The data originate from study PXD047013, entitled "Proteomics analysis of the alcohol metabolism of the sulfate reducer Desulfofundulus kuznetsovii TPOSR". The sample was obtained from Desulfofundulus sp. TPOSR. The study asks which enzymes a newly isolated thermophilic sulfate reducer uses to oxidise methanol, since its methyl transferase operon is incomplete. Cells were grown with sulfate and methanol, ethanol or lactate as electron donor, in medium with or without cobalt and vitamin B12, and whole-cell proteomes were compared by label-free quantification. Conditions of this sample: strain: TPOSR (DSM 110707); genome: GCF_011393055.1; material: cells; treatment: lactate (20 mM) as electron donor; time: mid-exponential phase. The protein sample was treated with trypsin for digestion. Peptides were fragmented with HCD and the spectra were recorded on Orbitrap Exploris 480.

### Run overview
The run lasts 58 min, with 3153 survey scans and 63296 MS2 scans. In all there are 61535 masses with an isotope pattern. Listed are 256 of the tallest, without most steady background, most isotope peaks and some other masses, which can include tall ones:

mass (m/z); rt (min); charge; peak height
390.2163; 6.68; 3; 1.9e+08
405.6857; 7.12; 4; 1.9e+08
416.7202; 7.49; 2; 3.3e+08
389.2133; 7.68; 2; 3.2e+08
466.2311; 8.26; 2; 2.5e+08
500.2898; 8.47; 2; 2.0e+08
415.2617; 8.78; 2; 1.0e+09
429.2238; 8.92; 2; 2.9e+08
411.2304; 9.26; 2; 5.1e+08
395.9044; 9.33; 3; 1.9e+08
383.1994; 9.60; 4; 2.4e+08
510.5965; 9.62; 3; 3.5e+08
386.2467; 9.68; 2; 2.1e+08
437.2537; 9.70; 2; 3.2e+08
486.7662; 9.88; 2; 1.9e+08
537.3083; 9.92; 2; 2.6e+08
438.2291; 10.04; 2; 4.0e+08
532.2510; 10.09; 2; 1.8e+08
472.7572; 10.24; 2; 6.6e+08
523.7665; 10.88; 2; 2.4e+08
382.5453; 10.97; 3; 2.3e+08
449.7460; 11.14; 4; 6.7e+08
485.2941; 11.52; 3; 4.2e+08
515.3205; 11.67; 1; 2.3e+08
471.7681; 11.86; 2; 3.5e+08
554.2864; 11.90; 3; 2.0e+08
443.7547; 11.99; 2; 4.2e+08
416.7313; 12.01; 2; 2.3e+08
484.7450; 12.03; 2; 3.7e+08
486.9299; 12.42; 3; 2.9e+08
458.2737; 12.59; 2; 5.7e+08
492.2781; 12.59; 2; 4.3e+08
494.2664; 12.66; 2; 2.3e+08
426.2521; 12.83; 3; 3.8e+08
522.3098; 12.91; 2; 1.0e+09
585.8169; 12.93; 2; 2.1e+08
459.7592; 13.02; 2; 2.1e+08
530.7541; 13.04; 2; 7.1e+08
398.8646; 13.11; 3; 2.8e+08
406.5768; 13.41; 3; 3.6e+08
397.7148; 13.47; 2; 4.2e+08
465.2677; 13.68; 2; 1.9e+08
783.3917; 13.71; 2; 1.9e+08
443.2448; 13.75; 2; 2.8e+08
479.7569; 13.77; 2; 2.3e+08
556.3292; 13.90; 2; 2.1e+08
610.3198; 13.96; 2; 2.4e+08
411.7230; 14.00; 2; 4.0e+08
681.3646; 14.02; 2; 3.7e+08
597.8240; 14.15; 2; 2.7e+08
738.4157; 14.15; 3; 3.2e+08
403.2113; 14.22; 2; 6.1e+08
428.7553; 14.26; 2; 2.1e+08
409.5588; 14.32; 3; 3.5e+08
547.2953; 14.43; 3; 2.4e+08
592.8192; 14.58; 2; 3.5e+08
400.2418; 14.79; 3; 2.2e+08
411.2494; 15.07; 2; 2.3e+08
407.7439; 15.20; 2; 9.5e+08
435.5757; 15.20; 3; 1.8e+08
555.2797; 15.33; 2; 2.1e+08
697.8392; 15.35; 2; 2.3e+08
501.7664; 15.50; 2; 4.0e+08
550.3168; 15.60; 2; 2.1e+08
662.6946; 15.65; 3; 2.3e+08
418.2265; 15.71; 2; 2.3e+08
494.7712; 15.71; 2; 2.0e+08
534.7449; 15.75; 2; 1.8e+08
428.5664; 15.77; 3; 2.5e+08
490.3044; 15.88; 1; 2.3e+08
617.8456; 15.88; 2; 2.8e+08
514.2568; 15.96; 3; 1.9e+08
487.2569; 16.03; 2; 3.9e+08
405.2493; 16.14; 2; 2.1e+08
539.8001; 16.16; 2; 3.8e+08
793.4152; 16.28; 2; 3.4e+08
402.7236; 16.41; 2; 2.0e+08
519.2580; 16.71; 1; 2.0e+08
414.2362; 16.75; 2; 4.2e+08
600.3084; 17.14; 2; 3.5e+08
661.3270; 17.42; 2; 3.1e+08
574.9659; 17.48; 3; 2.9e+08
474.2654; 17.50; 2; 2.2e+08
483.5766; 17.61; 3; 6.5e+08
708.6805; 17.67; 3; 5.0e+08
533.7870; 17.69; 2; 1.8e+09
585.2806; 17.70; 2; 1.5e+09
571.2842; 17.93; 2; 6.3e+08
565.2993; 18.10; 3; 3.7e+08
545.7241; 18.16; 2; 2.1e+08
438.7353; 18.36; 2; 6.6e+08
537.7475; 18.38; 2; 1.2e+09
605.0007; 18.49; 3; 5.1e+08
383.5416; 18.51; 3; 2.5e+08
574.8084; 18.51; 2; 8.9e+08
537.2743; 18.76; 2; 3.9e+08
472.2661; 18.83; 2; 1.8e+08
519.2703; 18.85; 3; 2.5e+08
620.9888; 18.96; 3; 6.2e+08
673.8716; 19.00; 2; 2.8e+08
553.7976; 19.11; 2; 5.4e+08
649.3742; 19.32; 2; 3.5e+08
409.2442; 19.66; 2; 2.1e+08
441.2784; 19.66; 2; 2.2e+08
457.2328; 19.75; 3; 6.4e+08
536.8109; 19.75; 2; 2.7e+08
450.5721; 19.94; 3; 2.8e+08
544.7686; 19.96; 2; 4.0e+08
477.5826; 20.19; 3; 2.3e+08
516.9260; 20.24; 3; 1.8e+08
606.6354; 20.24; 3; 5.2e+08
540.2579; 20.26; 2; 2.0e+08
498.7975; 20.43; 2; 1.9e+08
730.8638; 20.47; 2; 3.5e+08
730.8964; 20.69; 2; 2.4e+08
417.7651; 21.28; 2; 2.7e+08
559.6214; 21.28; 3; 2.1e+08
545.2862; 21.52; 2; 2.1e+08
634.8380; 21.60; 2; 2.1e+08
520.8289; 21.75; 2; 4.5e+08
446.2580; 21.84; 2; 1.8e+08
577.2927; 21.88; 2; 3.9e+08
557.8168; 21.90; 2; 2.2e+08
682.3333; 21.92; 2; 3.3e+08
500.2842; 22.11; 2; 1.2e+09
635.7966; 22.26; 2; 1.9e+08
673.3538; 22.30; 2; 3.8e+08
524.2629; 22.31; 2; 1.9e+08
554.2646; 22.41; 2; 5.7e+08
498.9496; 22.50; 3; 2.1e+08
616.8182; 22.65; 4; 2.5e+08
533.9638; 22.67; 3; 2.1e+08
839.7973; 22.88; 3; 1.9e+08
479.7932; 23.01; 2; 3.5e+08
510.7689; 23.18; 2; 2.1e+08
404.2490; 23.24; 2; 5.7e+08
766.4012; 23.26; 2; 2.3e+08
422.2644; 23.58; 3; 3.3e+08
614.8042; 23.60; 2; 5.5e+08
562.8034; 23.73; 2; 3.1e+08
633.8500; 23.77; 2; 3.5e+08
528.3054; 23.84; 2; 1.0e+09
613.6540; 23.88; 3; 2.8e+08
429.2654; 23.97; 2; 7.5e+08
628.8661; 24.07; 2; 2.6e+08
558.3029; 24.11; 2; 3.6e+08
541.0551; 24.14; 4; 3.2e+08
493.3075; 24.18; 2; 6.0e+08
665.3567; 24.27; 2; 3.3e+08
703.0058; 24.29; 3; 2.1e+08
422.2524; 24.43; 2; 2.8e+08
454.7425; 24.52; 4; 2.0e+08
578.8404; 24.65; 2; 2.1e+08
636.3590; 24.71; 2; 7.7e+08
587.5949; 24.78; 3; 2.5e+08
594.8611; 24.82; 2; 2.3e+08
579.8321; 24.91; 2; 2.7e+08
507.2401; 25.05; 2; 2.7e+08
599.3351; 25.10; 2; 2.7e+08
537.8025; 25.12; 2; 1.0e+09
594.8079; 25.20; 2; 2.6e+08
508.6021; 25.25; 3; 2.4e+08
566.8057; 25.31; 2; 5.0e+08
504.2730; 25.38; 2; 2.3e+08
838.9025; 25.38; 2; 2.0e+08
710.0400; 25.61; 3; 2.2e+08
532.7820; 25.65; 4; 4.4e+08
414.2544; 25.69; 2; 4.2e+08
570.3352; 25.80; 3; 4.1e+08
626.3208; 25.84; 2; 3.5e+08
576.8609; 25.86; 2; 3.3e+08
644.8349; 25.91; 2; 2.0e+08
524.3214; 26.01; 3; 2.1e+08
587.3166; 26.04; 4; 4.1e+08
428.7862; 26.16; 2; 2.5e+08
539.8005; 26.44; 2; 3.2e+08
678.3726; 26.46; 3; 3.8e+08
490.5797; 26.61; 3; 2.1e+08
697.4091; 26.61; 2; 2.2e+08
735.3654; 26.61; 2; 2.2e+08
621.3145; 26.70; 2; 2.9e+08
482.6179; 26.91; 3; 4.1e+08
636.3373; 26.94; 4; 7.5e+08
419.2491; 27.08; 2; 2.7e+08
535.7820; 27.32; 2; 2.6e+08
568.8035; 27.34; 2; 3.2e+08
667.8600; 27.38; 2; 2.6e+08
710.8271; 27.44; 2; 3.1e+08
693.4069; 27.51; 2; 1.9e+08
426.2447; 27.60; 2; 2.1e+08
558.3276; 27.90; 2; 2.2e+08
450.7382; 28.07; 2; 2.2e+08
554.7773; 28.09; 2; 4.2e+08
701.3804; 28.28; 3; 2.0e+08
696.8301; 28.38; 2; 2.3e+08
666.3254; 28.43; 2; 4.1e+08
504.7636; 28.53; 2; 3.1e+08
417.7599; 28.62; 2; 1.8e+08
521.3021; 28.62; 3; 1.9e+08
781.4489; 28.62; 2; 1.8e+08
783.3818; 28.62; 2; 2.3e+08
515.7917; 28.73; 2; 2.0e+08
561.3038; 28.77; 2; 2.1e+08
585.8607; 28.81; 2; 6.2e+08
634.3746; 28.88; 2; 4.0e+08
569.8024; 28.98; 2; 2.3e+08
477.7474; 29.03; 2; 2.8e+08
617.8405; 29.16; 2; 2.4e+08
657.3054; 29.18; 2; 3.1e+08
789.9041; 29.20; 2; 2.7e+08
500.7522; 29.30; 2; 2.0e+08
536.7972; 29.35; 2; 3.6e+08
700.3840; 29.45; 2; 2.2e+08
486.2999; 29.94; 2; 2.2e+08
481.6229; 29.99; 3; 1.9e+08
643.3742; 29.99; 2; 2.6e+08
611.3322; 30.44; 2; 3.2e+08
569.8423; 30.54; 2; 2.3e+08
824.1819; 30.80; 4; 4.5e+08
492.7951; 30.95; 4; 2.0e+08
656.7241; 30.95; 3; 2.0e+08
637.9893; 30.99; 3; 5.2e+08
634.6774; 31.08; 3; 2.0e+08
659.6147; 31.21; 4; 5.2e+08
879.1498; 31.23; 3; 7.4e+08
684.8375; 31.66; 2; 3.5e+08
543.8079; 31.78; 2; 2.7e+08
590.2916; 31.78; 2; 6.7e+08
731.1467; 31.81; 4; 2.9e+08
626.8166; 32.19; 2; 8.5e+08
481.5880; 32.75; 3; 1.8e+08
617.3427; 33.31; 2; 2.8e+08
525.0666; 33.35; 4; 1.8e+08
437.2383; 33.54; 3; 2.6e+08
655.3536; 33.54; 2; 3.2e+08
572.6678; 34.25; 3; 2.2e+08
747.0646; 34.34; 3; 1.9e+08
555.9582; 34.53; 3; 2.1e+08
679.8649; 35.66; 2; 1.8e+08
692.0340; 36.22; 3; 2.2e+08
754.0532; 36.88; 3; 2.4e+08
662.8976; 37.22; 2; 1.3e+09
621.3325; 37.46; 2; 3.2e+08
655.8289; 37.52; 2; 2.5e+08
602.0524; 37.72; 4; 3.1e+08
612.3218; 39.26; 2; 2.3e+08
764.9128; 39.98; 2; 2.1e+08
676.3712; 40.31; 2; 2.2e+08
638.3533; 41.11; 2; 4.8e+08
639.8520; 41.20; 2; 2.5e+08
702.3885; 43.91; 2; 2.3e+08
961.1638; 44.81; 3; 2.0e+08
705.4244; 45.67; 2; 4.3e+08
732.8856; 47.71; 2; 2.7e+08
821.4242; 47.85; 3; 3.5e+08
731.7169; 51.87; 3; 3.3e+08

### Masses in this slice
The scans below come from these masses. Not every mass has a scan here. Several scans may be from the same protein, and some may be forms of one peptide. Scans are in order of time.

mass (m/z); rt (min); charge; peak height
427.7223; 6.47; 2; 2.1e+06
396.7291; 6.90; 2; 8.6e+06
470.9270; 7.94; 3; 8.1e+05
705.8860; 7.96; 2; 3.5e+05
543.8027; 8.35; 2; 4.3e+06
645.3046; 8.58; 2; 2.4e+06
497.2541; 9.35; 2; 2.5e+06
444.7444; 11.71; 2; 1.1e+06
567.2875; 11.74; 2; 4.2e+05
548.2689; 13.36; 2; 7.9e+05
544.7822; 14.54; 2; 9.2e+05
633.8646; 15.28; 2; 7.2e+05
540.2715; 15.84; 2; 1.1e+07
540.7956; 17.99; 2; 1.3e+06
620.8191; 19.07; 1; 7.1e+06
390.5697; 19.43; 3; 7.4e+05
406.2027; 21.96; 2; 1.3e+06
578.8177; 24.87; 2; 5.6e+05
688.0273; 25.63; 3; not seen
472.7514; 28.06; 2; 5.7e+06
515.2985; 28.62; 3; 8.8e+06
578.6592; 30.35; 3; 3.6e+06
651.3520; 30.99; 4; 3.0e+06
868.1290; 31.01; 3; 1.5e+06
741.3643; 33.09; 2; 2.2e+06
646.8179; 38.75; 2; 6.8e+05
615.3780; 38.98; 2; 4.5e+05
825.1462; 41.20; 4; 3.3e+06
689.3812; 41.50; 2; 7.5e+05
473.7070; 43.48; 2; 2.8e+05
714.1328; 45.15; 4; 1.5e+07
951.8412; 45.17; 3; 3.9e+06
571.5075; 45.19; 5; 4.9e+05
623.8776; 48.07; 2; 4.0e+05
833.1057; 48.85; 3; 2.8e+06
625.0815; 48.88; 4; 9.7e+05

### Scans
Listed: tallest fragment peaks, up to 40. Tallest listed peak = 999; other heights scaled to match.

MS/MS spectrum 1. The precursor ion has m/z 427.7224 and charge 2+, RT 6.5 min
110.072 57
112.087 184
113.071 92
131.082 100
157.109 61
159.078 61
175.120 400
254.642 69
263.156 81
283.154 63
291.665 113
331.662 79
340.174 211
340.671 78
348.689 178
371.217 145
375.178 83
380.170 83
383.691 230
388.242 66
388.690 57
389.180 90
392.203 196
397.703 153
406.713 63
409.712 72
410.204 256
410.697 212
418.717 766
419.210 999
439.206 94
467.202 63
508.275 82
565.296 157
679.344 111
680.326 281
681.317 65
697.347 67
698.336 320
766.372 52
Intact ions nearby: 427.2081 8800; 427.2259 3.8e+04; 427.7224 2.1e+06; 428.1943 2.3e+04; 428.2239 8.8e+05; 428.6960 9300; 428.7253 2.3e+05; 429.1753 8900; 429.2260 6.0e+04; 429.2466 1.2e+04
What each peak is:
y1 +R	175.12
y3 +GR	388.24
y4^2 +H	263.16
y5^2 +G	291.67
y6^2 +N	348.69
y7^2 +S	392.20
b2 +AS	159.08
b5 +NGH	467.20
b7 +GR	680.33
b7^2	340.67
y1-H2O	157.11
y3-NH3	371.22
y4-NH3	508.28
y4-NH3^2	254.64
y5-NH3	565.30
y5-NH3^2	283.15
y6-NH3	679.34
y6-NH3^2	340.17
y7-NH3	766.37
y7-NH3^2	383.69
b7-H2O^2	331.66
a2	131.08
a5	439.21
precursor-H2O^2	418.72
precursor-NH3^2	419.21
imm(H)	110.07
imm(R-NH3)	112.09
Possible sequences:
1. ASNGHGRR | 0.99
From: TldD protein (SAMN02745219_01738, A0A1M6GHM3, Desulfofundulus thermosubterraneus)

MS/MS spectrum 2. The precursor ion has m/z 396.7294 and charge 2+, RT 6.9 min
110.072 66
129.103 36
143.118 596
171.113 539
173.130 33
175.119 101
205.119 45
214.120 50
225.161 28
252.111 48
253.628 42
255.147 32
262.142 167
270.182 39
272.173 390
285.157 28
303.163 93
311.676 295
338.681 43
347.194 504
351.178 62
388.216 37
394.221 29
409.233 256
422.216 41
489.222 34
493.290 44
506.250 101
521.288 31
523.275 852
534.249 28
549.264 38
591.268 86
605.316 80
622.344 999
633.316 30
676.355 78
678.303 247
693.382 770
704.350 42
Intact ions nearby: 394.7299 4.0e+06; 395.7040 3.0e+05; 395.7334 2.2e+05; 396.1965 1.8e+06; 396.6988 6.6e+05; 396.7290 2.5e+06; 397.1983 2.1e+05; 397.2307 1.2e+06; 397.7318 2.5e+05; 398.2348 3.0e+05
What each peak is:
y1 +R	175.12
y2 +P	272.17
y3 +H	409.23
y4 +N	523.28
y4^2	262.14
y5 +V	622.34
y5^2	311.68
y6 +A	693.38
y6^2	347.19
b2 +VA	171.11
b3 +V	270.18
b5 +NH	521.29
y2-NH3	255.15
y4-NH3	506.25
y4-NH3^2	253.63
y5-NH3	605.32
y5-NH3^2	303.16
y6-NH3	676.36
y6-NH3^2	338.68
a2	143.12
a5	493.29
precursor-NH3^2	388.22
internal VN	214.12
internal NH	252.11
internal AVN	285.16
internal VNH	351.18
internal AVNH	422.22
imm(H)	110.07
Possible sequences:
1. VAVNHPR | 0.99
From: 3-dehydroquinate synthase (aroB, A0A1M6GFB4, Desulfofundulus thermosubterraneus)

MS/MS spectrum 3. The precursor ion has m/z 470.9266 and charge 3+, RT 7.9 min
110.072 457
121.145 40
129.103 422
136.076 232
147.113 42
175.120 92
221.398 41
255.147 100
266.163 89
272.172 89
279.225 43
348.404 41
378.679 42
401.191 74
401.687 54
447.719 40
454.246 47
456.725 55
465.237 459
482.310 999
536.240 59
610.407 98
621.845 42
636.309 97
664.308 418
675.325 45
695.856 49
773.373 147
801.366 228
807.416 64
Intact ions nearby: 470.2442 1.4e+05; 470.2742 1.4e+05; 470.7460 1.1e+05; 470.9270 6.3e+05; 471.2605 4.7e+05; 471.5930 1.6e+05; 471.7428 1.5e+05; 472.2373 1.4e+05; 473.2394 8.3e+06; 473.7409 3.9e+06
What each peak is:
y1 +R	175.12
y2 +P	272.17
y4 +PI	482.31
y5 +K	610.41
b4	536.24
b5 +Q	664.31
b6 +H	801.37
b6^2	401.19
b7^2 +K	465.24
y2-NH3	255.15
b7-NH3^2	456.73
a5	636.31
a6	773.37
internal HK	266.16
imm(H)	110.07
imm(Y)	136.08
Possible sequences:
1. RESYQHKPIPR | 0.99
From: TldD protein (SAMN02745219_01738, A0A1M6GHM3, Desulfofundulus thermosubterraneus)

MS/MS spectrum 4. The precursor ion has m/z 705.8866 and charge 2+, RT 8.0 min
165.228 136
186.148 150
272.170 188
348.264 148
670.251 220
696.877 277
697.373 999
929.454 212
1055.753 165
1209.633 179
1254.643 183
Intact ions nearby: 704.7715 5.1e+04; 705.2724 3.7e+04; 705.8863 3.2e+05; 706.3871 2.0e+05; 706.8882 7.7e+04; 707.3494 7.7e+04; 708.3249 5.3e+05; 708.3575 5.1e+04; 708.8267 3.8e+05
What each peak is:
y2 +PR	272.17
y10	1254.64
b7	929.45
precursor-H2O^2	696.88
precursor-NH3^2	697.37
Possible sequences:
1. RESYQHKPIPR | 0.90
From: TldD protein (SAMN02745219_01738, A0A1M6GHM3, Desulfofundulus thermosubterraneus)

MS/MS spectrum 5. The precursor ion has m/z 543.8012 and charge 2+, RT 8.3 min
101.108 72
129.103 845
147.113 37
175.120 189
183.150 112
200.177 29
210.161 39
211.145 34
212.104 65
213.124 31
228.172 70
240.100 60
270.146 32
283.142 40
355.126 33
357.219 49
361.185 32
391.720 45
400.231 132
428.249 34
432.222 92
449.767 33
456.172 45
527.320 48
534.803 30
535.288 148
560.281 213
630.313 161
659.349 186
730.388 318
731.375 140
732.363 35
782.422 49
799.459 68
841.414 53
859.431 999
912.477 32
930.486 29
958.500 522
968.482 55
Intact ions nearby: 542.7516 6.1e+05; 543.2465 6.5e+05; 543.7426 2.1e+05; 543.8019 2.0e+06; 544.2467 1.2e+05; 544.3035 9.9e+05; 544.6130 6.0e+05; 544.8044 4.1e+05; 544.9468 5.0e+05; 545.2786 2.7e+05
What each peak is:
y1 +R	175.12
y3 +AD	361.19
y4 +A	432.22
y5 +Q	560.28
y6 +V	659.35
y7 +A	730.39
y8 +E	859.43
y9 +V	958.50
b2 +KV	228.17
b3 +E	357.22
b4 +A	428.25
b5 +V	527.32
b9	912.48
y8-H2O	841.41
b2-H2O	210.16
b2-NH3	211.15
a1	101.11
a2	200.18
precursor-NH3^2	535.29
Possible sequences:
1. KVEAVQAADR | 0.99
From: TldD protein (SAMN02745219_01738, A0A1M6GHM3, Desulfofundulus thermosubterraneus)

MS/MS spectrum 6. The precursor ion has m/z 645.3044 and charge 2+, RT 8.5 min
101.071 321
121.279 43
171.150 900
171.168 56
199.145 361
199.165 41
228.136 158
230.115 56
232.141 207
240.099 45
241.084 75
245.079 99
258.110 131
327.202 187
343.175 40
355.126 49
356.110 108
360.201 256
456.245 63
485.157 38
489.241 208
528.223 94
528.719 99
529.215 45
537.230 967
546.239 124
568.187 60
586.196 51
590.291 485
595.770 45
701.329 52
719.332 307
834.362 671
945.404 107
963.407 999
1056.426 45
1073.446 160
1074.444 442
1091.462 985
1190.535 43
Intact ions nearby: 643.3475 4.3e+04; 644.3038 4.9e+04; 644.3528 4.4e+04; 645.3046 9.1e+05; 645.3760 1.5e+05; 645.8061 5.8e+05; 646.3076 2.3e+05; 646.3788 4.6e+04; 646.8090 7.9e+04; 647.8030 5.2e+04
What each peak is:
y2 +GR	232.14
y3 +Q	360.20
y4 +E	489.24
y5 +T	590.29
y6 +E	719.33
y7 +D	834.36
y8 +E	963.41
y9 +Q	1091.46
y9^2	546.24
y10 +V	1190.54
y10^2	595.77
b2 +VV	199.15
b3 +Q	327.20
b4 +E	456.25
y3-NH3	343.18
y6-H2O	701.33
y8-H2O	945.40
y9-H2O	1073.45
y9-NH3	1074.44
y9-H2O^2	537.23
a2	171.15
internal VQ	228.14
internal QE-CO	230.12
internal QE-H2O	240.10
internal ED	245.08
internal QE	258.11
imm(Q)	101.07
Possible sequences:
1. VVQEDETEQGR | 0.99
From: 3-dehydroquinate synthase (aroB, A0A1M6GFB4, Desulfofundulus thermosubterraneus)

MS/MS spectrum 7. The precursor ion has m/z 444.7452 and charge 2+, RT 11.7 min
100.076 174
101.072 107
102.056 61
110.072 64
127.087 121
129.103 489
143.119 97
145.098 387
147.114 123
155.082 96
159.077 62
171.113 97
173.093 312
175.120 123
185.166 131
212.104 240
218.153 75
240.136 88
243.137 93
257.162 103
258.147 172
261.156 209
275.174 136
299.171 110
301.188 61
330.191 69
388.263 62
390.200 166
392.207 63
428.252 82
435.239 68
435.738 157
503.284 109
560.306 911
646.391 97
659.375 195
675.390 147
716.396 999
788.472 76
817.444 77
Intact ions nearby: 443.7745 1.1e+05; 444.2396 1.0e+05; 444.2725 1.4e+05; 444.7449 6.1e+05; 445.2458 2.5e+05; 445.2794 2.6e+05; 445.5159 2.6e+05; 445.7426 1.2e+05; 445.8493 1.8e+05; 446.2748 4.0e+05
What each peak is:
y1 +K	147.11
y3 +GG	261.16
y4 +E	390.20
y5 +L	503.28
y6 +G	560.31
y7 +V	659.38
y7^2	330.19
y8 +G	716.40
y9 +T	817.44
b2 +AT	173.09
y1-H2O	129.10
b2-H2O	155.08
b3-H2O	212.10
a2	145.10
precursor-H2O^2	435.74
internal GL-CO	143.12
internal TG	159.08
internal GL	171.11
internal TGV-H2O	240.14
internal LE	243.14
internal TGV	258.15
imm(E)	102.06
Possible sequences:
1. ATGVGLEGGK | 0.99
From: TldD protein (SAMN02745219_01738, A0A1M6GHM3, Desulfofundulus thermosubterraneus)

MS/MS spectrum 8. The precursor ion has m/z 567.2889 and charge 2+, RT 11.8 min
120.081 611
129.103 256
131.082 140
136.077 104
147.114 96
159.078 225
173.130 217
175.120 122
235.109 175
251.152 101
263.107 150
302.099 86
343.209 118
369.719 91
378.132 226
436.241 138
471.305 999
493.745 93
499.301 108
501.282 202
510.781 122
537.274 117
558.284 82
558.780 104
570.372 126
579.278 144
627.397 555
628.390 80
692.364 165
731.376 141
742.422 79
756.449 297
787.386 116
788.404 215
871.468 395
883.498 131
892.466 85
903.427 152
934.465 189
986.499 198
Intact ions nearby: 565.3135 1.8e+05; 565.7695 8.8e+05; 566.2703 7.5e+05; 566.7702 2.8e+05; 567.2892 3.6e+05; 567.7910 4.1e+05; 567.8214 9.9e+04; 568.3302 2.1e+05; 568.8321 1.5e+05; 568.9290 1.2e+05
What each peak is:
y1 +K	147.11
y4 +PAR	471.31
y5 +V	570.37
y6 +G	627.40
y7 +E	756.45
y8 +D	871.47
y8^2	436.24
y9 +D	986.50
y9^2	493.75
b2 +FD	263.11
b3 +D	378.13
y1-H2O	129.10
y7-H2O^2	369.72
a2	235.11
precursor-H2O^2	558.28
precursor-NH3^2	558.78
internal DEG	302.10
imm(F)	120.08
Possible sequences:
1. FDDEGVPARK | 0.90
From: TldD protein (SAMN02745219_01738, A0A1M6GHM3, Desulfofundulus thermosubterraneus)

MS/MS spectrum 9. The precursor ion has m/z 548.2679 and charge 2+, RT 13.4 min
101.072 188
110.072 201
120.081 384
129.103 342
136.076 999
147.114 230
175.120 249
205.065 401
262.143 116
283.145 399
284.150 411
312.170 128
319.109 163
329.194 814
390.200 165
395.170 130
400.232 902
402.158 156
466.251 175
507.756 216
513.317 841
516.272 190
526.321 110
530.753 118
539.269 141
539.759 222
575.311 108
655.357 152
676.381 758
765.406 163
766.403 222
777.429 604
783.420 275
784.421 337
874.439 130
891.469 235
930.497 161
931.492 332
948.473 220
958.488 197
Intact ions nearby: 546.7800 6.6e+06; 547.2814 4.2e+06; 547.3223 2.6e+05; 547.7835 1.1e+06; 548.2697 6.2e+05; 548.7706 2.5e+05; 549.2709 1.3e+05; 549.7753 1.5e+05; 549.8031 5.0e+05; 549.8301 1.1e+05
What each peak is:
y1 +R	175.12
y3 +PG	329.19
y4 +A	400.23
y5 +I	513.32
y6 +Y	676.38
y7 +T	777.43
y8 +N	891.47
b2 +M[Oxidation]G	205.07
b3 +N	319.11
y3-NH3	312.17
y8-NH3	874.44
precursor-CH4SO^2	516.27
precursor-H2O^2	539.27
precursor-NH3^2	539.76
imm(Y)	136.08
Possible sequences:
1. M[Oxidation]GNTYIAPGR | 0.99
From: TldD protein (SAMN02745219_01738, A0A1M6GHM3, Desulfofundulus thermosubterraneus)

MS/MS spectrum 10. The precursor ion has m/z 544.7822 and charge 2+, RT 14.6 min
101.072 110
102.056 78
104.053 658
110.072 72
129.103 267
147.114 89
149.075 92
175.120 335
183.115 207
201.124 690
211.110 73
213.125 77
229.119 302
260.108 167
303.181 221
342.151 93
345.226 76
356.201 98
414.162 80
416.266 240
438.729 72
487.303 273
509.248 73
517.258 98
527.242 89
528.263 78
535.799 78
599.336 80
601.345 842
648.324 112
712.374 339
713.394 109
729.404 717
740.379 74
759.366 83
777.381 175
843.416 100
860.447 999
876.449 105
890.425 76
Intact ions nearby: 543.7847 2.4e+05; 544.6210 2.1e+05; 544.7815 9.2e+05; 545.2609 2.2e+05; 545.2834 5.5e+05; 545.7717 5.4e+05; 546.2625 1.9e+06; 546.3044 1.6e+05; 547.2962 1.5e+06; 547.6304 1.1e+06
What each peak is:
y1 +R	175.12
y2 +Q	303.18
y3 +I	416.27
y4 +A	487.30
y5 +N	601.35
y6 +Q	729.40
y7 +M	860.45
b2 +EV	229.12
y6-NH3	712.37
y7-NH3	843.42
b2-H2O	211.11
b3-H2O	342.15
a1	102.06
a2	201.12
internal MQ	260.11
imm(Q)	101.07
imm(M)	104.05
Possible sequences:
1. EVMQNAIQR | 0.99
From: Stage V sporulation protein AD (SAMN02745219_01982, A0A1M6HDS1, Desulfofundulus thermosubterraneus)

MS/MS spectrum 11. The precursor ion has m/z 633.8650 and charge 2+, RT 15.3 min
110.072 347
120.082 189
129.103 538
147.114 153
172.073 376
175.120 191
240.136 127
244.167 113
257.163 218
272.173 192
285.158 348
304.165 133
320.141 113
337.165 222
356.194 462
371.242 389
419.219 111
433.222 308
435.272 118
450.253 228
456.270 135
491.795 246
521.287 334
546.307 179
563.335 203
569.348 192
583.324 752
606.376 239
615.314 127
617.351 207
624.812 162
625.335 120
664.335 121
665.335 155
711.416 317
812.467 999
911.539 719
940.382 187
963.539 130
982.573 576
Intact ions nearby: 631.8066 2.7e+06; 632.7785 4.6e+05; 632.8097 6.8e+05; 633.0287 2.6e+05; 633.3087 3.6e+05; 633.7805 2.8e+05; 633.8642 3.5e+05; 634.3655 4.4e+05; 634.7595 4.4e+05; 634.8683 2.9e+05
What each peak is:
y1 +R	175.12
y2 +P	272.17
y3 +V	371.24
y5 +PD	583.32
y6 +K	711.42
y7 +T	812.47
y8 +V	911.54
y8^2	456.27
y9 +A	982.57
y9^2	491.80
b2 +GN	172.07
b3 +I	285.16
b4 +A	356.19
a3	257.16
Possible sequences:
1. GNIAVTKPDVPR | 0.99
From: ATP-binding cassette domain-containing protein (GFC01_06505, A0A6N7IPS9, Desulfofundulus thermobenzoicus)

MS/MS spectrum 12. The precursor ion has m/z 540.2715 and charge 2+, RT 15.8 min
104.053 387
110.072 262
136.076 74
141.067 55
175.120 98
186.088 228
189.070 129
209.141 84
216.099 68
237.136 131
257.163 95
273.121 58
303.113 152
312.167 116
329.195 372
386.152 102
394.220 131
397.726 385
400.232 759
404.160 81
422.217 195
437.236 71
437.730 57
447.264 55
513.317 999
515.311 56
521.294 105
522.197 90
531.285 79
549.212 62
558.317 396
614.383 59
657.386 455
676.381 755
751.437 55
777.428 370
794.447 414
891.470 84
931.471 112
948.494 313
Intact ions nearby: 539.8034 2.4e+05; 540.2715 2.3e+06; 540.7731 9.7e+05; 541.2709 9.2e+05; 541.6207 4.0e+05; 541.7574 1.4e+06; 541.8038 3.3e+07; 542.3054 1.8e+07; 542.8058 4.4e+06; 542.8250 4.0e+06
Relative to scan 9, the neutral mass is about 15.99 Da lighter. Shared peaks include scan 9's y1, y3, y4, y5, y6, y7 and y8. Moved by the same mass: that scan's b2 to 189.07, b3 to 303.11.
What each peak is:
y1 +R	175.12
y3 +PG	329.20
y4 +A	400.23
y5 +I	513.32
y5^2	257.16
y6 +Y	676.38
y7 +T	777.43
y8 +N	891.47
y9 +G	948.49
b2 +MG	189.07
b3 +N	303.11
b4 +T	404.16
y3-NH3	312.17
y8-H2O^2	437.24
y8-NH3^2	437.73
y9-NH3	931.47
b4-H2O	386.15
b5-H2O	549.21
internal NT	216.10
internal GNT	273.12
imm(M)	104.05
imm(Y)	136.08
Possible sequences:
1. MGNTYIAPGR | 0.99
From: TldD protein (SAMN02745219_01738, A0A1M6GHM3, Desulfofundulus thermosubterraneus)

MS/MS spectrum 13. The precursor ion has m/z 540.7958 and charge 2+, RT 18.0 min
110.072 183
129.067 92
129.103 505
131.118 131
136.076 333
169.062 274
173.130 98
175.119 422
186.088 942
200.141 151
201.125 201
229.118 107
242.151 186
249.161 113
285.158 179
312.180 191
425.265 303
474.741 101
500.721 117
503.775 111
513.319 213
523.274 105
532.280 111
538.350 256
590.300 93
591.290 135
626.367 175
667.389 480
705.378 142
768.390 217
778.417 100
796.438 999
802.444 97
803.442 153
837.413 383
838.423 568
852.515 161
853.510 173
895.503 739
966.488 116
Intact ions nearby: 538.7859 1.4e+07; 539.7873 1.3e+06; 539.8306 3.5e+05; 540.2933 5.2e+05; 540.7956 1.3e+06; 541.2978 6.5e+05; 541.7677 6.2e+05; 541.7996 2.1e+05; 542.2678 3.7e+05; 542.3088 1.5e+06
What each peak is:
y1 +R	175.12
y2 +H	312.18
y3 +L	425.27
y4 +I	538.35
y5 +E	667.39
y6 +E	796.44
y7 +V	895.50
b2 +GQ	186.09
b3 +V	285.16
y6-H2O	778.42
y8-NH3^2	503.78
b2-NH3	169.06
precursor-NH3^2	532.28
internal VE-CO	201.13
internal VE	229.12
imm(H)	110.07
Possible sequences:
1. GQVEEILHR | 0.99
From: ATP-binding cassette domain-containing protein (GFC01_06505, A0A6N7IPS9, Desulfofundulus thermobenzoicus)

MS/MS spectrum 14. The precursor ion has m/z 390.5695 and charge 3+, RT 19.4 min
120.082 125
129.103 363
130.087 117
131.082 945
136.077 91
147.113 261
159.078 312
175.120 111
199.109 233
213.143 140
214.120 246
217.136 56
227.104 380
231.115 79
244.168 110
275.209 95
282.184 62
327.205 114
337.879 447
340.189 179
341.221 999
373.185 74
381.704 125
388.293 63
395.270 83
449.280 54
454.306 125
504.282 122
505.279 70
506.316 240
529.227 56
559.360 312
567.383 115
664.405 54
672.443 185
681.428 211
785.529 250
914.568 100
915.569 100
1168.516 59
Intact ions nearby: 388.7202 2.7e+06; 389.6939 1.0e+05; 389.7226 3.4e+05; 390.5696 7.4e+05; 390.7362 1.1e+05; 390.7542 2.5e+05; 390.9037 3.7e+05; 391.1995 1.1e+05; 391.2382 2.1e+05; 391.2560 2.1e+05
What each peak is:
y1 +K	147.11
y2 +K	275.21
y3 +I	388.29
y5 +GN	559.36
y6 +I	672.44
y7 +L	785.53
y8 +E	914.57
y9^2 +P	506.32
y9^3	337.88
b2 +SA	159.08
y1-H2O	129.10
y1-NH3	130.09
y8-NH3^2	449.28
a2	131.08
internal PEL	340.19
y8 M+1	915.57
Possible sequences:
1. SAPELIGNIKK | 0.99
From: Glyoxylase, beta-lactamase superfamily II (SAMN02745219_00234, A0A1M6AQZ1, Desulfofundulus thermosubterraneus)

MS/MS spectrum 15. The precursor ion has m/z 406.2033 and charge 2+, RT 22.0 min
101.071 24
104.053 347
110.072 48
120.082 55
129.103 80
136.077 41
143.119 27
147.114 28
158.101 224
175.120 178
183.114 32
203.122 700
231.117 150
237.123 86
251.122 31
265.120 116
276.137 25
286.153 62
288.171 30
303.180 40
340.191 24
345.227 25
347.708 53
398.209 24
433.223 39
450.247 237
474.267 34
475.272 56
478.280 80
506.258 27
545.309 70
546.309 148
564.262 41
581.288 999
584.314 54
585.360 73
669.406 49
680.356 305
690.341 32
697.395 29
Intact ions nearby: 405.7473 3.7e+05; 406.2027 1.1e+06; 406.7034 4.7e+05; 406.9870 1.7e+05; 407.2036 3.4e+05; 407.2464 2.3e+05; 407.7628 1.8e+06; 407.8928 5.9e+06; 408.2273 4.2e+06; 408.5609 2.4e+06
What each peak is:
y1 +R	175.12
y3 +AG	303.18
y4 +F	450.25
y5 +M	581.29
b2 +VM	231.12
y3-NH3	286.15
y4-NH3	433.22
y5-NH3	564.26
a2	203.12
internal FAG	276.14
imm(M)	104.05
imm(F)	120.08
Possible sequences:
1. VMMFAGR | 0.90
From: ATP-binding cassette domain-containing protein (GFC01_06505, A0A6N7IPS9, Desulfofundulus thermobenzoicus)

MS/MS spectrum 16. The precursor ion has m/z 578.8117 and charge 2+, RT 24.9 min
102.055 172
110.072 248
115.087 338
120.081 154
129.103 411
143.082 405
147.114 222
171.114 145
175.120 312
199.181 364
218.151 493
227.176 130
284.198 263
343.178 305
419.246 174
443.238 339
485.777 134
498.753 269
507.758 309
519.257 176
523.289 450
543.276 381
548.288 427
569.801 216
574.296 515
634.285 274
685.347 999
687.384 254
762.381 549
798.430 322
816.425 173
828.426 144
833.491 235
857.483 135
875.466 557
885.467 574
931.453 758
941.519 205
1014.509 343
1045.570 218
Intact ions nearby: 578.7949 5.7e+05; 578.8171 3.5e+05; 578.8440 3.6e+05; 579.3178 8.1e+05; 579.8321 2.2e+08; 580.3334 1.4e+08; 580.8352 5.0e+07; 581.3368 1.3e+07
What each peak is:
y1 +R	175.12
y7	833.49
y8^2 +H	485.78
a1	102.06
precursor-H2O^2	569.80
imm(H)	110.07
imm(F)	120.08
Possible sequences:
1. EGHFLLEGVR | 0.90
From: RNA methyltransferase, TrmH family (SAMN02745219_01384, A0A1M6F6S4, Desulfofundulus thermosubterraneus)

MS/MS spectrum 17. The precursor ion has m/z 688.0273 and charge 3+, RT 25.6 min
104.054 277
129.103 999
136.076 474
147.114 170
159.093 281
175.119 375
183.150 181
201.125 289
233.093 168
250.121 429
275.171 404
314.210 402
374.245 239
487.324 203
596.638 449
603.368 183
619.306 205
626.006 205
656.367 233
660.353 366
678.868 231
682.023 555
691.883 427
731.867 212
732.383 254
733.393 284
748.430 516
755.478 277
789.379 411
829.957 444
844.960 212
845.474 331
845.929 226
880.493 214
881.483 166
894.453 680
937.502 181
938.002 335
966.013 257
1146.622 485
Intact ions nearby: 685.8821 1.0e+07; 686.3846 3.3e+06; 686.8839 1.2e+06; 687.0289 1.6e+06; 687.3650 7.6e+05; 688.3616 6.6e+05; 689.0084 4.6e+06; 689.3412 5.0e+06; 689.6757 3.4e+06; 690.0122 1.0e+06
What each peak is:
y1 +R	175.12
y6	755.48
y11^2	656.37
y12^2 +A	691.88
y13^2 +I	748.43
y14^2 +Y	829.96
y16^2 +NT	937.50
y17^2 +G	966.01
precursor-H2O^3	682.02
imm(M)	104.05
imm(Y)	136.08
y16^2 M+1	938.00
Possible sequences:
1. MGNTYIAPGRMDPEKIIR | 0.99
From: TldD protein (SAMN02745219_01738, A0A1M6GHM3, Desulfofundulus thermosubterraneus)

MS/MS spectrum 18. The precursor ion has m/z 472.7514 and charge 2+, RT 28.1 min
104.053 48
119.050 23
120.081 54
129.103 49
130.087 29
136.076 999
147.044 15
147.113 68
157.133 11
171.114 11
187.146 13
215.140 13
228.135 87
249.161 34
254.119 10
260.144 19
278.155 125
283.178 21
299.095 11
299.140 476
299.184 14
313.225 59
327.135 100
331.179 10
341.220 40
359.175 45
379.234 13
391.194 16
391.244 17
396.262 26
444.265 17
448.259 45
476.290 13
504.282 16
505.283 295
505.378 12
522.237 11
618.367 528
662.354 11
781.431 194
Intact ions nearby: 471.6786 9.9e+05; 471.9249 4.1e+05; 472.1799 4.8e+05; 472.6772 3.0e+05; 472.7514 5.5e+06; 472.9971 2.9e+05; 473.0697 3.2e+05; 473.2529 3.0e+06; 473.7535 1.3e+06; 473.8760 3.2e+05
What each peak is:
y1 +K	147.11
y2 +M	278.16
y4 +GL	448.26
y5 +G	505.28
y6 +I	618.37
y7 +Y	781.43
b2 +YY	327.14
y1-H2O	129.10
y1-NH3	130.09
y2-H2O	260.14
a2	299.14
internal IG	171.11
internal IGG	228.14
internal IGGL	341.22
internal GGLM	359.18
imm(M)	104.05
imm(Y)	136.08
Possible sequences:
1. YYIGGLMK | 0.99
From: Glutamine synthetase (SAMN02745219_02634, A0A1M6JKH3, Desulfofundulus thermosubterraneus)

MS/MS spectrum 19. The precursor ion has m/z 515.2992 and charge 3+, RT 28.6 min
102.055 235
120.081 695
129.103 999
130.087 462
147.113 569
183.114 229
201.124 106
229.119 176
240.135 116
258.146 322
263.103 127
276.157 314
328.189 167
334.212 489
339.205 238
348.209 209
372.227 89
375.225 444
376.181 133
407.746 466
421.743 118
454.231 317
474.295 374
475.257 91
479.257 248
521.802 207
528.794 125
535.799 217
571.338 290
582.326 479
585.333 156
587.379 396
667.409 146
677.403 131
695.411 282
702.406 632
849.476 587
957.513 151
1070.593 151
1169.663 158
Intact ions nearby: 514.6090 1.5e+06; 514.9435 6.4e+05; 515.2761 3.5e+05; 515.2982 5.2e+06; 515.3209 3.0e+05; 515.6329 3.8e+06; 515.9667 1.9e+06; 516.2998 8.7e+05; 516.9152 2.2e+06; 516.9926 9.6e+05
What each peak is:
y1 +K	147.11
y2 +E	276.16
y3 +V	375.23
y4 +V	474.30
y5 +L	587.38
y6 +D	702.41
y7 +F	849.48
b3 +[Glu->pyro-Glu]-EVK	339.21
b4 +D	454.23
b5 +K	582.33
b6 +I	695.41
b6^2	348.21
b7^2 +F	421.74
b8 +D	957.51
b8^2	479.26
b9 +L	1070.59
b9^2	535.80
b10 +V	1169.66
b10^2	585.33
y1-H2O	129.10
y1-NH3	130.09
y2-H2O	258.15
b6-H2O	677.40
a2	183.11
internal DL-CO	201.12
internal DL	229.12
internal FD	263.10
internal DLV	328.19
internal KDK	372.23
internal FDLV	475.26
imm(E)	102.06
imm(F)	120.08
Possible sequences:
1. [Glu->pyro-Glu]-EVKDKIFDLVVEK | 0.30
From: Uncharacterized protein (SAMN02745219_03056, A0A1M6L4V5, Desulfofundulus thermosubterraneus), if the peptide is right

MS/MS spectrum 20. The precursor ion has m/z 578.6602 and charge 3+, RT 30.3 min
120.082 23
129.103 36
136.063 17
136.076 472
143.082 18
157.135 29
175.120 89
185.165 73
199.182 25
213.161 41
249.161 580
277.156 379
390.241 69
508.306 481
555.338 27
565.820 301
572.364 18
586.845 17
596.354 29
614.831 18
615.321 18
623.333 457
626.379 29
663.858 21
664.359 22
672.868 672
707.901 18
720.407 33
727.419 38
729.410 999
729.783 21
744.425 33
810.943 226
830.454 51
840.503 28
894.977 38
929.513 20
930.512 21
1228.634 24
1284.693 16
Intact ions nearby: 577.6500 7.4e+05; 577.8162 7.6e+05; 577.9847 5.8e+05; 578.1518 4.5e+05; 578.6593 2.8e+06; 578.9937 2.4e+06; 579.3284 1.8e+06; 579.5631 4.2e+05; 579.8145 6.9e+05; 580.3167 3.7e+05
What each peak is:
y1 +R	175.12
y5	572.36
y10^2	508.31
y11^2 +D	565.82
y12^2 +D	623.33
y13^2 +V	672.87
y14^2 +L	729.41
y15^2 +Y	810.94
b2 +LY	277.16
b3 +L	390.24
y5-NH3	555.34
y6-NH3	626.38
y7-NH3	727.42
y8-NH3	840.50
y12-NH3	1228.63
y13-H2O^2	663.86
y13-NH3^2	664.36
y14-H2O^2	720.41
a2	249.16
internal LV-CO	185.17
internal LV	213.16
imm(Y)	136.08
Possible sequences:
1. LYLVDDGTLTAGALRR | 0.99
From: D-3-phosphoglycerate dehydrogenase (SAMN02745219_01654, A0A1M6G6Z9, Desulfofundulus thermosubterraneus)

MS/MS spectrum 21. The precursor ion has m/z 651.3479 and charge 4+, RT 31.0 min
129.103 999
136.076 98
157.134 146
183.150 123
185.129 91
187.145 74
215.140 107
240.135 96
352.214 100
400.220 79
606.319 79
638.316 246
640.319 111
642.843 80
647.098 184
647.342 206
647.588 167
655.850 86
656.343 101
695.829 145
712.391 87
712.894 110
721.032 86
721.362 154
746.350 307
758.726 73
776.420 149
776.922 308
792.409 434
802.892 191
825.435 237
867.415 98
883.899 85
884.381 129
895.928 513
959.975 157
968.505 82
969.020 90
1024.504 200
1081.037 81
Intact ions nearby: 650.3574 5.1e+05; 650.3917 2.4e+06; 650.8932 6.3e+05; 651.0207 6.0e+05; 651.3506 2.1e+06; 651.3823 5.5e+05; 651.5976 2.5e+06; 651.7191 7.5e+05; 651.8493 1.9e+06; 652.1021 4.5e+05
What each peak is:
y6^2	352.21
y10^2	638.32
y11^2 +D	695.83
y12^2 +T	746.35
y13^2 +L	802.89
y14^2 +E	867.42
y15^2 +G	895.93
y16^2 +K	959.98
y16^3	640.32
y17^2 +E	1024.50
y18^2 +I	1081.04
y18^3	721.03
y19^3 +L	758.73
y20^3 +T	792.41
y21^3 +V	825.44
precursor-NH3^4	647.10
internal TL-CO	187.15
internal TL	215.14
imm(Y)	136.08
y18^3 M+1	721.36
Possible sequences:
1. KVTLIEKGELTDYMYDRLTASR | 0.99
From: TldD protein (SAMN02745219_01738, A0A1M6GHM3, Desulfofundulus thermosubterraneus)

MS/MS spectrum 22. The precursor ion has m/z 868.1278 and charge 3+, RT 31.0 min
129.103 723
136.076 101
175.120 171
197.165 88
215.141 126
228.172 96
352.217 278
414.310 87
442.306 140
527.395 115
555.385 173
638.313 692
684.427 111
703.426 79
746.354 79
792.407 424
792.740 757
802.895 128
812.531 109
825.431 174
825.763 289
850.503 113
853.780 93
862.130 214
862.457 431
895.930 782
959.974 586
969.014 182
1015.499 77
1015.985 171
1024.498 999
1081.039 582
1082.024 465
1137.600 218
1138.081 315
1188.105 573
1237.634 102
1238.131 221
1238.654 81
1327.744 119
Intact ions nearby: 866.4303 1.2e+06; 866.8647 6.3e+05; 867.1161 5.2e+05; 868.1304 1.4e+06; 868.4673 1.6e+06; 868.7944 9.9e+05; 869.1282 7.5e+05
The same neutral mass as scan 21, at another charge and at about the same time. Shared peaks include that scan's y12^2, y13^2, y15^2, y16^2, y17^2, y18^2, y20^3 and y21^3.
What each peak is:
y1 +R	175.12
y6	703.43
y6^2	352.22
y10^2	638.31
y12^2 +TD	746.35
y13^2 +L	802.90
y15^2 +GE	895.93
y16^2 +K	959.97
y17^2 +E	1024.50
y18^2 +I	1081.04
y20^2 +TL	1188.11
y20^3	792.41
y21^2 +V	1237.63
y21^3	825.43
b2 +KV	228.17
b4 +TL	442.31
b5 +I	555.39
b6 +E	684.43
b7 +K	812.53
b12	1327.74
y17-H2O^2	1015.50
y17-NH3^2	1015.99
a4	414.31
a5	527.40
precursor-H2O^3	862.13
precursor-NH3^3	862.46
internal TL	215.14
imm(Y)	136.08
y20^3 M+1	792.74
y21^3 M+1	825.76
y21^2 M+1	1238.13
Possible sequences:
1. KVTLIEKGELTDYMYDRLTASR | 0.99
From: TldD protein (SAMN02745219_01738, A0A1M6GHM3, Desulfofundulus thermosubterraneus)

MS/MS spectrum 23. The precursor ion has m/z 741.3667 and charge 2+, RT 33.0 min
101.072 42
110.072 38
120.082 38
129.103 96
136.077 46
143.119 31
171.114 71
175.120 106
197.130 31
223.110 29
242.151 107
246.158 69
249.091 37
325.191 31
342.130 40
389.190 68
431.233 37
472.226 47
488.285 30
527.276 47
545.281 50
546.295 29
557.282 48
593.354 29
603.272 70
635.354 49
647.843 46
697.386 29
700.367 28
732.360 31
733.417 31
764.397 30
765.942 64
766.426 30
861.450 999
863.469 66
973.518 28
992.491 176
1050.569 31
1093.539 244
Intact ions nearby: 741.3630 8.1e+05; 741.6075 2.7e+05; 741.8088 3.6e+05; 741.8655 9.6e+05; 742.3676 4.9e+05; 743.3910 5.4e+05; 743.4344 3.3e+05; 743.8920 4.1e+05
What each peak is:
y1 +R	175.12
y2 +A	246.16
y4 +LE	488.29
y5 +F	635.35
y6 +E	764.40
y7 +P	861.45
y7^2	431.23
y8 +M	992.49
y9 +T	1093.54
b2 +LG	171.11
b3 +A	242.15
b4 +M[Oxidation]	389.19
b4-CH4SO	325.19
b5-H2O	472.23
a2	143.12
precursor-H2O^2	732.36
internal M[Oxidation]T	249.09
imm(F)	120.08
Possible sequences:
1. LGAM[Oxidation]TMPEFLEAR | 0.99
From: Solute:Na+ symporter, SSS family (SAMN02745219_02828, A0A1M6KAJ2, Desulfofundulus thermosubterraneus)

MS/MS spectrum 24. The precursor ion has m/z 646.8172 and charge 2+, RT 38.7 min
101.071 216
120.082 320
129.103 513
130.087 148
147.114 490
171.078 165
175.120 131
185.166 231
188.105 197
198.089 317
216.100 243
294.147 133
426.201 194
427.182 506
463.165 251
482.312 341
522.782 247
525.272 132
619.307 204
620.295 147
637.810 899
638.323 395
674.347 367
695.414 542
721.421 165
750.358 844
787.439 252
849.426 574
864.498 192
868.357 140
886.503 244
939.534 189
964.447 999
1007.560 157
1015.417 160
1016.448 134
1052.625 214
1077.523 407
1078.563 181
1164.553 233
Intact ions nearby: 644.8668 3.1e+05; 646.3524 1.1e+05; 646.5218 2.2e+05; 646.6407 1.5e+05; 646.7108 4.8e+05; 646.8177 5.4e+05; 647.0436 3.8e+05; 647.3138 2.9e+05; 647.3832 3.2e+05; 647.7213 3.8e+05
What each peak is:
y1 +K	147.11
y5	619.31
y6 +M	750.36
y7 +V	849.43
y8 +D	964.45
y9 +I	1077.52
y10 +S	1164.55
b2 +QS	216.10
y1-H2O	129.10
y1-NH3	130.09
b2-H2O	198.09
b4-H2O	426.20
b4-NH3	427.18
b5-H2O	525.27
b8-H2O	868.36
b9-H2O	1015.42
a1	101.07
a2	188.11
precursor-H2O^2	637.81
imm(F)	120.08
Possible sequences:
1. QSIDVMD[Dehydrated]DFLK | 0.45
2. QSIDVMDD[Dehydrated]FLK | 0.45
From: Uncharacterized protein (SAMN02745219_03056, A0A1M6L4V5, Desulfofundulus thermosubterraneus)

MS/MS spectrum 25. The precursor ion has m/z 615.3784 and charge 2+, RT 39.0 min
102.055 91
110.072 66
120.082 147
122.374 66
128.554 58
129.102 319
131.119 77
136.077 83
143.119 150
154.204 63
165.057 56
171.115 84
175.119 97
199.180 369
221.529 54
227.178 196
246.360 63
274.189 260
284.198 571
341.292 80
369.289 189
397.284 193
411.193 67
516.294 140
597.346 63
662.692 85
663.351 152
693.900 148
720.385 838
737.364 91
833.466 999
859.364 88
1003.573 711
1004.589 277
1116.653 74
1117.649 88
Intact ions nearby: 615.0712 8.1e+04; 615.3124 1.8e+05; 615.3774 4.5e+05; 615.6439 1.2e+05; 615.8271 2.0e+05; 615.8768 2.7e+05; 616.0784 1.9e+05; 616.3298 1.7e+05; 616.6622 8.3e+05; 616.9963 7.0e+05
What each peak is:
y1 +R	175.12
y5	516.29
y6 +F	663.35
y7 +G	720.39
y8 +I	833.47
y10 +GI	1003.57
y11 +L	1116.65
b2 +IL	227.18
b3 +G	284.20
b4 +I	397.28
a2	199.18
a4	369.29
internal LG-CO	143.12
internal LG	171.12
imm(F)	120.08
y11 M+1	1117.65
Possible sequences:
1. ILGIIGFGQVGR | 0.90
From: D-3-phosphoglycerate dehydrogenase (SAMN02745219_01654, A0A1M6G6Z9, Desulfofundulus thermosubterraneus)

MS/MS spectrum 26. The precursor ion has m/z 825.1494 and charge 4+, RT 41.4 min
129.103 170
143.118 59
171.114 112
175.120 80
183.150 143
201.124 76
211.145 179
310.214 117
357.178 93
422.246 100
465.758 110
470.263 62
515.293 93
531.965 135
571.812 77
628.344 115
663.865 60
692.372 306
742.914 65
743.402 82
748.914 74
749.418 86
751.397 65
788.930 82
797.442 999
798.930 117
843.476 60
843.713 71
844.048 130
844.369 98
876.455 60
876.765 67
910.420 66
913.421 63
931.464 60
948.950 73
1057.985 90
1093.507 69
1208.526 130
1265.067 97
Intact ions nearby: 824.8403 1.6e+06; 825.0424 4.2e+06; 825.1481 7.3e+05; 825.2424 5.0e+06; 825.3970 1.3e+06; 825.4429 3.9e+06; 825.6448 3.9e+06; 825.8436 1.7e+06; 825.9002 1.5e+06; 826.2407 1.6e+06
What each peak is: none
Possible sequences: unidentified

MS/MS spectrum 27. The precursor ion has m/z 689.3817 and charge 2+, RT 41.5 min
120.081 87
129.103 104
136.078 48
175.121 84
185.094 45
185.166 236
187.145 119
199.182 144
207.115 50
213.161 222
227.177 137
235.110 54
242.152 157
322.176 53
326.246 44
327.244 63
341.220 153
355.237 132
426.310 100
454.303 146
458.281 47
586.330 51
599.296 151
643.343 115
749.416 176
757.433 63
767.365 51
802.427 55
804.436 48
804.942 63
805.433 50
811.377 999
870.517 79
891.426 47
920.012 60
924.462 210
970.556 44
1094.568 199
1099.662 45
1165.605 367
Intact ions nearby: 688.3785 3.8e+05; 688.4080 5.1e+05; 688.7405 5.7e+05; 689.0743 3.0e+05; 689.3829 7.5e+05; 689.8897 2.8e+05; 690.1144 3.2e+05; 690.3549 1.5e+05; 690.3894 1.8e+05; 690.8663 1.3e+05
What each peak is:
y1 +R	175.12
y5	599.30
y7 +PD	811.38
y8 +I	924.46
y10 +GL	1094.57
y11 +A	1165.61
b2 +VL	213.16
b4 +AG	341.22
b5 +L	454.30
a2	185.17
a5	426.31
internal LI-CO	199.18
internal LI	227.18
internal LAG	242.15
internal LAGL	355.24
imm(F)	120.08
imm(Y)	136.08
Possible sequences:
1. VLAGLIPDFYGGR | 0.99
From: ATP-binding cassette domain-containing protein (GFC01_06505, A0A6N7IPS9, Desulfofundulus thermobenzoicus)

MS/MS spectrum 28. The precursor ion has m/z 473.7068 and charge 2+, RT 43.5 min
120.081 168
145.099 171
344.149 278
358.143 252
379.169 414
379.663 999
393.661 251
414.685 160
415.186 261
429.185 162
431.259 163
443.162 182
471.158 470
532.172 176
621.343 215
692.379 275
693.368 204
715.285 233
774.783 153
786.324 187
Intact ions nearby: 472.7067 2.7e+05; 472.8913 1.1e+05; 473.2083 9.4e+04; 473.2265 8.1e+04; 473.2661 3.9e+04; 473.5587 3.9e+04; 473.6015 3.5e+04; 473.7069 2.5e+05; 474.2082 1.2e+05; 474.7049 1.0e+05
What each peak is: none
Possible sequences: none found

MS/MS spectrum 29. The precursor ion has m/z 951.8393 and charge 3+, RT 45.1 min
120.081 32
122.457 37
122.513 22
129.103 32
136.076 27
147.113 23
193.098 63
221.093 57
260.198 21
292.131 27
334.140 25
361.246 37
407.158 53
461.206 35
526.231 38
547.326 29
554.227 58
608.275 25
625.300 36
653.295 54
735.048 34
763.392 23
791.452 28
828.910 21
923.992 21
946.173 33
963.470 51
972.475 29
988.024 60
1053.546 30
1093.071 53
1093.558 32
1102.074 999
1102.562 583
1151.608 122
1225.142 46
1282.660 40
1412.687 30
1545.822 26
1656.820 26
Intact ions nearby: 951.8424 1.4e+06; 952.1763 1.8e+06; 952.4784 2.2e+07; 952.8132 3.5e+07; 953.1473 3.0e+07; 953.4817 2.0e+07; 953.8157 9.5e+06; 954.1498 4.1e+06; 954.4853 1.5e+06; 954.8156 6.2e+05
What each peak is:
y1 +K	147.11
y2 +L	260.20
y1-H2O	129.10
precursor-NH3^3	946.17
imm(F)	120.08
Possible sequences:
1. EVKDKIFDLVVEKQSIDVMDDFLK | 0.60
From: Uncharacterized protein (SAMN02745219_03056, A0A1M6L4V5, Desulfofundulus thermosubterraneus), if the peptide is right
Apparently also in the isolation window: GYADFVPMGASTIPLRGSEDIMWTIK/3 at m/z 952.48, with b2 221.09, b3 292.13, y3 361.25, b4 407.16, y4 547.33, b5 554.23, b6 653.30, y6 791.45

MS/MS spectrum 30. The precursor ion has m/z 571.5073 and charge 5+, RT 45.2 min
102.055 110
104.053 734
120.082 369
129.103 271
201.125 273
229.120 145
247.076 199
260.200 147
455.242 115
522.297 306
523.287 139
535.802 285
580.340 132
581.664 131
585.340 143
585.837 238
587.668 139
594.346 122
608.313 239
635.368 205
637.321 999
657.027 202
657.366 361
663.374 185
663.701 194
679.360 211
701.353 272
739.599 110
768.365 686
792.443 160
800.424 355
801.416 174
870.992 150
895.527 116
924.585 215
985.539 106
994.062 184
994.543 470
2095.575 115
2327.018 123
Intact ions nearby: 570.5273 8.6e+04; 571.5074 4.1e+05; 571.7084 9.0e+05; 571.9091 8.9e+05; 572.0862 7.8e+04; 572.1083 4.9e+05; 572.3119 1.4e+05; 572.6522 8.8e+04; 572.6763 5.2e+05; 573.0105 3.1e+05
What each peak is:
y2 +LK	260.20
y4 +DF	522.30
y5 +D	637.32
y6 +M	768.37
b2 +EV	229.12
b10^2	594.35
b17^2	994.06
y1-H2O	129.10
b9-H2O^2	535.80
b10-H2O^2	585.34
b10-NH3^2	585.84
b11-NH3^2	635.37
b15-H2O^2	870.99
b17-NH3^2	985.54
a1	102.06
a2	201.13
internal MD	247.08
imm(M)	104.05
imm(F)	120.08
Possible sequences:
1. EVKDKIFDLVVEKQSIDVMDDFLK | 0.90
From: Uncharacterized protein (SAMN02745219_03056, A0A1M6L4V5, Desulfofundulus thermosubterraneus)

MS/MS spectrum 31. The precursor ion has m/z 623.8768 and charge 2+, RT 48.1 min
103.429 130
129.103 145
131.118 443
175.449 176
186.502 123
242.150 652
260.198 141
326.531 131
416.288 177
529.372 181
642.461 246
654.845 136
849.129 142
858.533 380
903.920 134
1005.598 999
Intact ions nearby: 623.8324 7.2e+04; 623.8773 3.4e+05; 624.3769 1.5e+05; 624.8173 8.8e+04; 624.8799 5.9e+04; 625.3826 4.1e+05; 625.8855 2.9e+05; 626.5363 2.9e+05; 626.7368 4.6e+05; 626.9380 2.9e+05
What each peak is:
y2 +LK	260.20
y4 +GV	416.29
y5 +L	529.37
y6 +I	642.46
y8 +TD	858.53
y9 +F	1005.60
b2 +LQ	242.15
y1-H2O	129.10
Possible sequences:
1. LQFTDILGVLK | 0.99
From: Glutamine synthetase (SAMN02745219_02634, A0A1M6JKH3, Desulfofundulus thermosubterraneus)

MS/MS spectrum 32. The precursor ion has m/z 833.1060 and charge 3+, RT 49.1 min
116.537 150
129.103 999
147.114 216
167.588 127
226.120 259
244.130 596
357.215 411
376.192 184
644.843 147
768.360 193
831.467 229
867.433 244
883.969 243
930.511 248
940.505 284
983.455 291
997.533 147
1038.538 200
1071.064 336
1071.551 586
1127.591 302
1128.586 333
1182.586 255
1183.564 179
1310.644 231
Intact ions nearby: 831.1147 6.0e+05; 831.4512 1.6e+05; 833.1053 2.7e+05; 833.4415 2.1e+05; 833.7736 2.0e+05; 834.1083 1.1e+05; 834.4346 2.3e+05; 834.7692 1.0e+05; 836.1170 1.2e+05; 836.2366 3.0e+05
What each peak is:
y1 +K	147.11
y6	768.36
y7 +V	867.43
y10 +SID	1182.59
y11 +Q	1310.64
y17^2	997.53
y18^2 +F	1071.06
y19^2 +I	1127.59
b2 +DK	244.13
b3 +I	357.22
b7	831.47
y1-H2O	129.10
b2-H2O	226.12
internal IFD	376.19
Possible sequences:
1. DKIFDLVVEKQSIDVMDDFLK | 0.90
From: Uncharacterized protein (SAMN02745219_03056, A0A1M6L4V5, Desulfofundulus thermosubterraneus)

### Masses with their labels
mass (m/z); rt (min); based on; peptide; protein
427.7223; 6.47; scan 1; ASNGHGRR; TldD protein (A0A1M6GHM3)
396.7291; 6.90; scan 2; VAVNHPR; aroB
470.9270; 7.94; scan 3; RESYQHKPIPR; TldD protein (A0A1M6GHM3)
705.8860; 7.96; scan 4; RESYQHKPIPR; TldD protein (A0A1M6GHM3)
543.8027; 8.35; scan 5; KVEAVQAADR; TldD protein (A0A1M6GHM3)
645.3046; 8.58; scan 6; VVQEDETEQGR; aroB
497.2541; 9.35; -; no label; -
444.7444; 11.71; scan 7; ATGVGLEGGK; TldD protein (A0A1M6GHM3)
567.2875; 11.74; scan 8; FDDEGVPARK; TldD protein (A0A1M6GHM3)
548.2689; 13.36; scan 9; M[Oxidation]GNTYIAPGR; TldD protein (A0A1M6GHM3)
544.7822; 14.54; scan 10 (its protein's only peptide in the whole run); EVMQNAIQR; Stage V sporulation protein AD (A0A1M6HDS1) (rests on one peptide)
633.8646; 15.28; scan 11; GNIAVTKPDVPR; ATP-binding cassette domain-containing protein (A0A6N7IPS9)
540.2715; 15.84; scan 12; MGNTYIAPGR; TldD protein (A0A1M6GHM3)
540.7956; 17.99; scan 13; GQVEEILHR; ATP-binding cassette domain-containing protein (A0A6N7IPS9)
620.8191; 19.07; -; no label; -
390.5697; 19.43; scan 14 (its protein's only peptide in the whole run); SAPELIGNIKK; Glyoxylase, beta-lactamase superfamily II (A0A1M6AQZ1) (rests on one peptide)
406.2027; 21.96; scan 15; VMMFAGR; ATP-binding cassette domain-containing protein (A0A6N7IPS9)
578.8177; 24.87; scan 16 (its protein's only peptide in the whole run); EGHFLLEGVR; RNA methyltransferase, TrmH family (A0A1M6F6S4) (rests on one peptide)
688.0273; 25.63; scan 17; MGNTYIAPGRMDPEKIIR; TldD protein (A0A1M6GHM3)
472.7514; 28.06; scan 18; YYIGGLMK; Glutamine synthetase (A0A1M6JKH3)
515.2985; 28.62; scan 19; [Glu->pyro-Glu]-EVKDKIFDLVVEK (only a guess); Uncharacterized protein (A0A1M6L4V5), if the peptide is right
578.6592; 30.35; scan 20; LYLVDDGTLTAGALRR; D-3-phosphoglycerate dehydrogenase (A0A1M6G6Z9)
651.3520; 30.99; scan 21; KVTLIEKGELTDYMYDRLTASR; TldD protein (A0A1M6GHM3)
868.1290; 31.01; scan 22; KVTLIEKGELTDYMYDRLTASR; TldD protein (A0A1M6GHM3)
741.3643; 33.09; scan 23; LGAM[Oxidation]TMPEFLEAR; Solute:Na+ symporter, SSS family (A0A1M6KAJ2)
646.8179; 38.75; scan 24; QSIDVMD[Dehydrated]DFLK (site uncertain); Uncharacterized protein (A0A1M6L4V5)
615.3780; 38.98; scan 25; ILGIIGFGQVGR; D-3-phosphoglycerate dehydrogenase (A0A1M6G6Z9)
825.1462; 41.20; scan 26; no label; -
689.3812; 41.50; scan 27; VLAGLIPDFYGGR; ATP-binding cassette domain-containing protein (A0A6N7IPS9)
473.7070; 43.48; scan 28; no label; -
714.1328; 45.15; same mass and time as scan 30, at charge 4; EVKDKIFDLVVEKQSIDVMDDFLK; Uncharacterized protein (A0A1M6L4V5)
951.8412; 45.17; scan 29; EVKDKIFDLVVEKQSIDVMDDFLK (uncertain); Uncharacterized protein (A0A1M6L4V5), if the peptide is right
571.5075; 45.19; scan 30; EVKDKIFDLVVEKQSIDVMDDFLK; Uncharacterized protein (A0A1M6L4V5)
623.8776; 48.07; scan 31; LQFTDILGVLK; Glutamine synthetase (A0A1M6JKH3)
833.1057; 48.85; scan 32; DKIFDLVVEKQSIDVMDDFLK; Uncharacterized protein (A0A1M6L4V5)
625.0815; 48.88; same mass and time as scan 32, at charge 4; DKIFDLVVEKQSIDVMDDFLK; Uncharacterized protein (A0A1M6L4V5)

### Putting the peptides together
- Scans 1, 3, 4, 5, 7, 8, 9, 12, 17, 21 and 22: 8 peptides of TldD protein (SAMN02745219_01738, A0A1M6GHM3, Desulfofundulus thermosubterraneus). These scans cover residues 31-40, 120-129, 293-323 and 327-362 of its 472 residues.
- Scans 2 and 6: 2 peptides of 3-dehydroquinate synthase (aroB, A0A1M6GFB4, Desulfofundulus thermosubterraneus). These scans cover residues 144-150 and 230-240 of its 362 residues.
- Scans 11, 13, 15 and 27: 4 peptides of ATP-binding cassette domain-containing protein (GFC01_06505, A0A6N7IPS9, Desulfofundulus thermobenzoicus). These scans cover residues 50-62, 275-286, 411-419 and 503-509 of its 581 residues.
- Scans 18 and 31: 2 peptides of Glutamine synthetase (SAMN02745219_02634, A0A1M6JKH3, Desulfofundulus thermosubterraneus). These scans cover residues 23-33 and 272-279 of its 443 residues.
- Scans 20 and 25: 2 peptides of D-3-phosphoglycerate dehydrogenase (SAMN02745219_01654, A0A1M6G6Z9, Desulfofundulus thermosubterraneus). These scans cover residues 3-18 and 174-185 of its 348 residues.
- Scans 24, 30 and 32: 3 peptides of Uncharacterized protein (SAMN02745219_03056, A0A1M6L4V5, Desulfofundulus thermosubterraneus). These scans cover residues 71-94 of its 96 residues. Scans 19 and 29 may belong here too.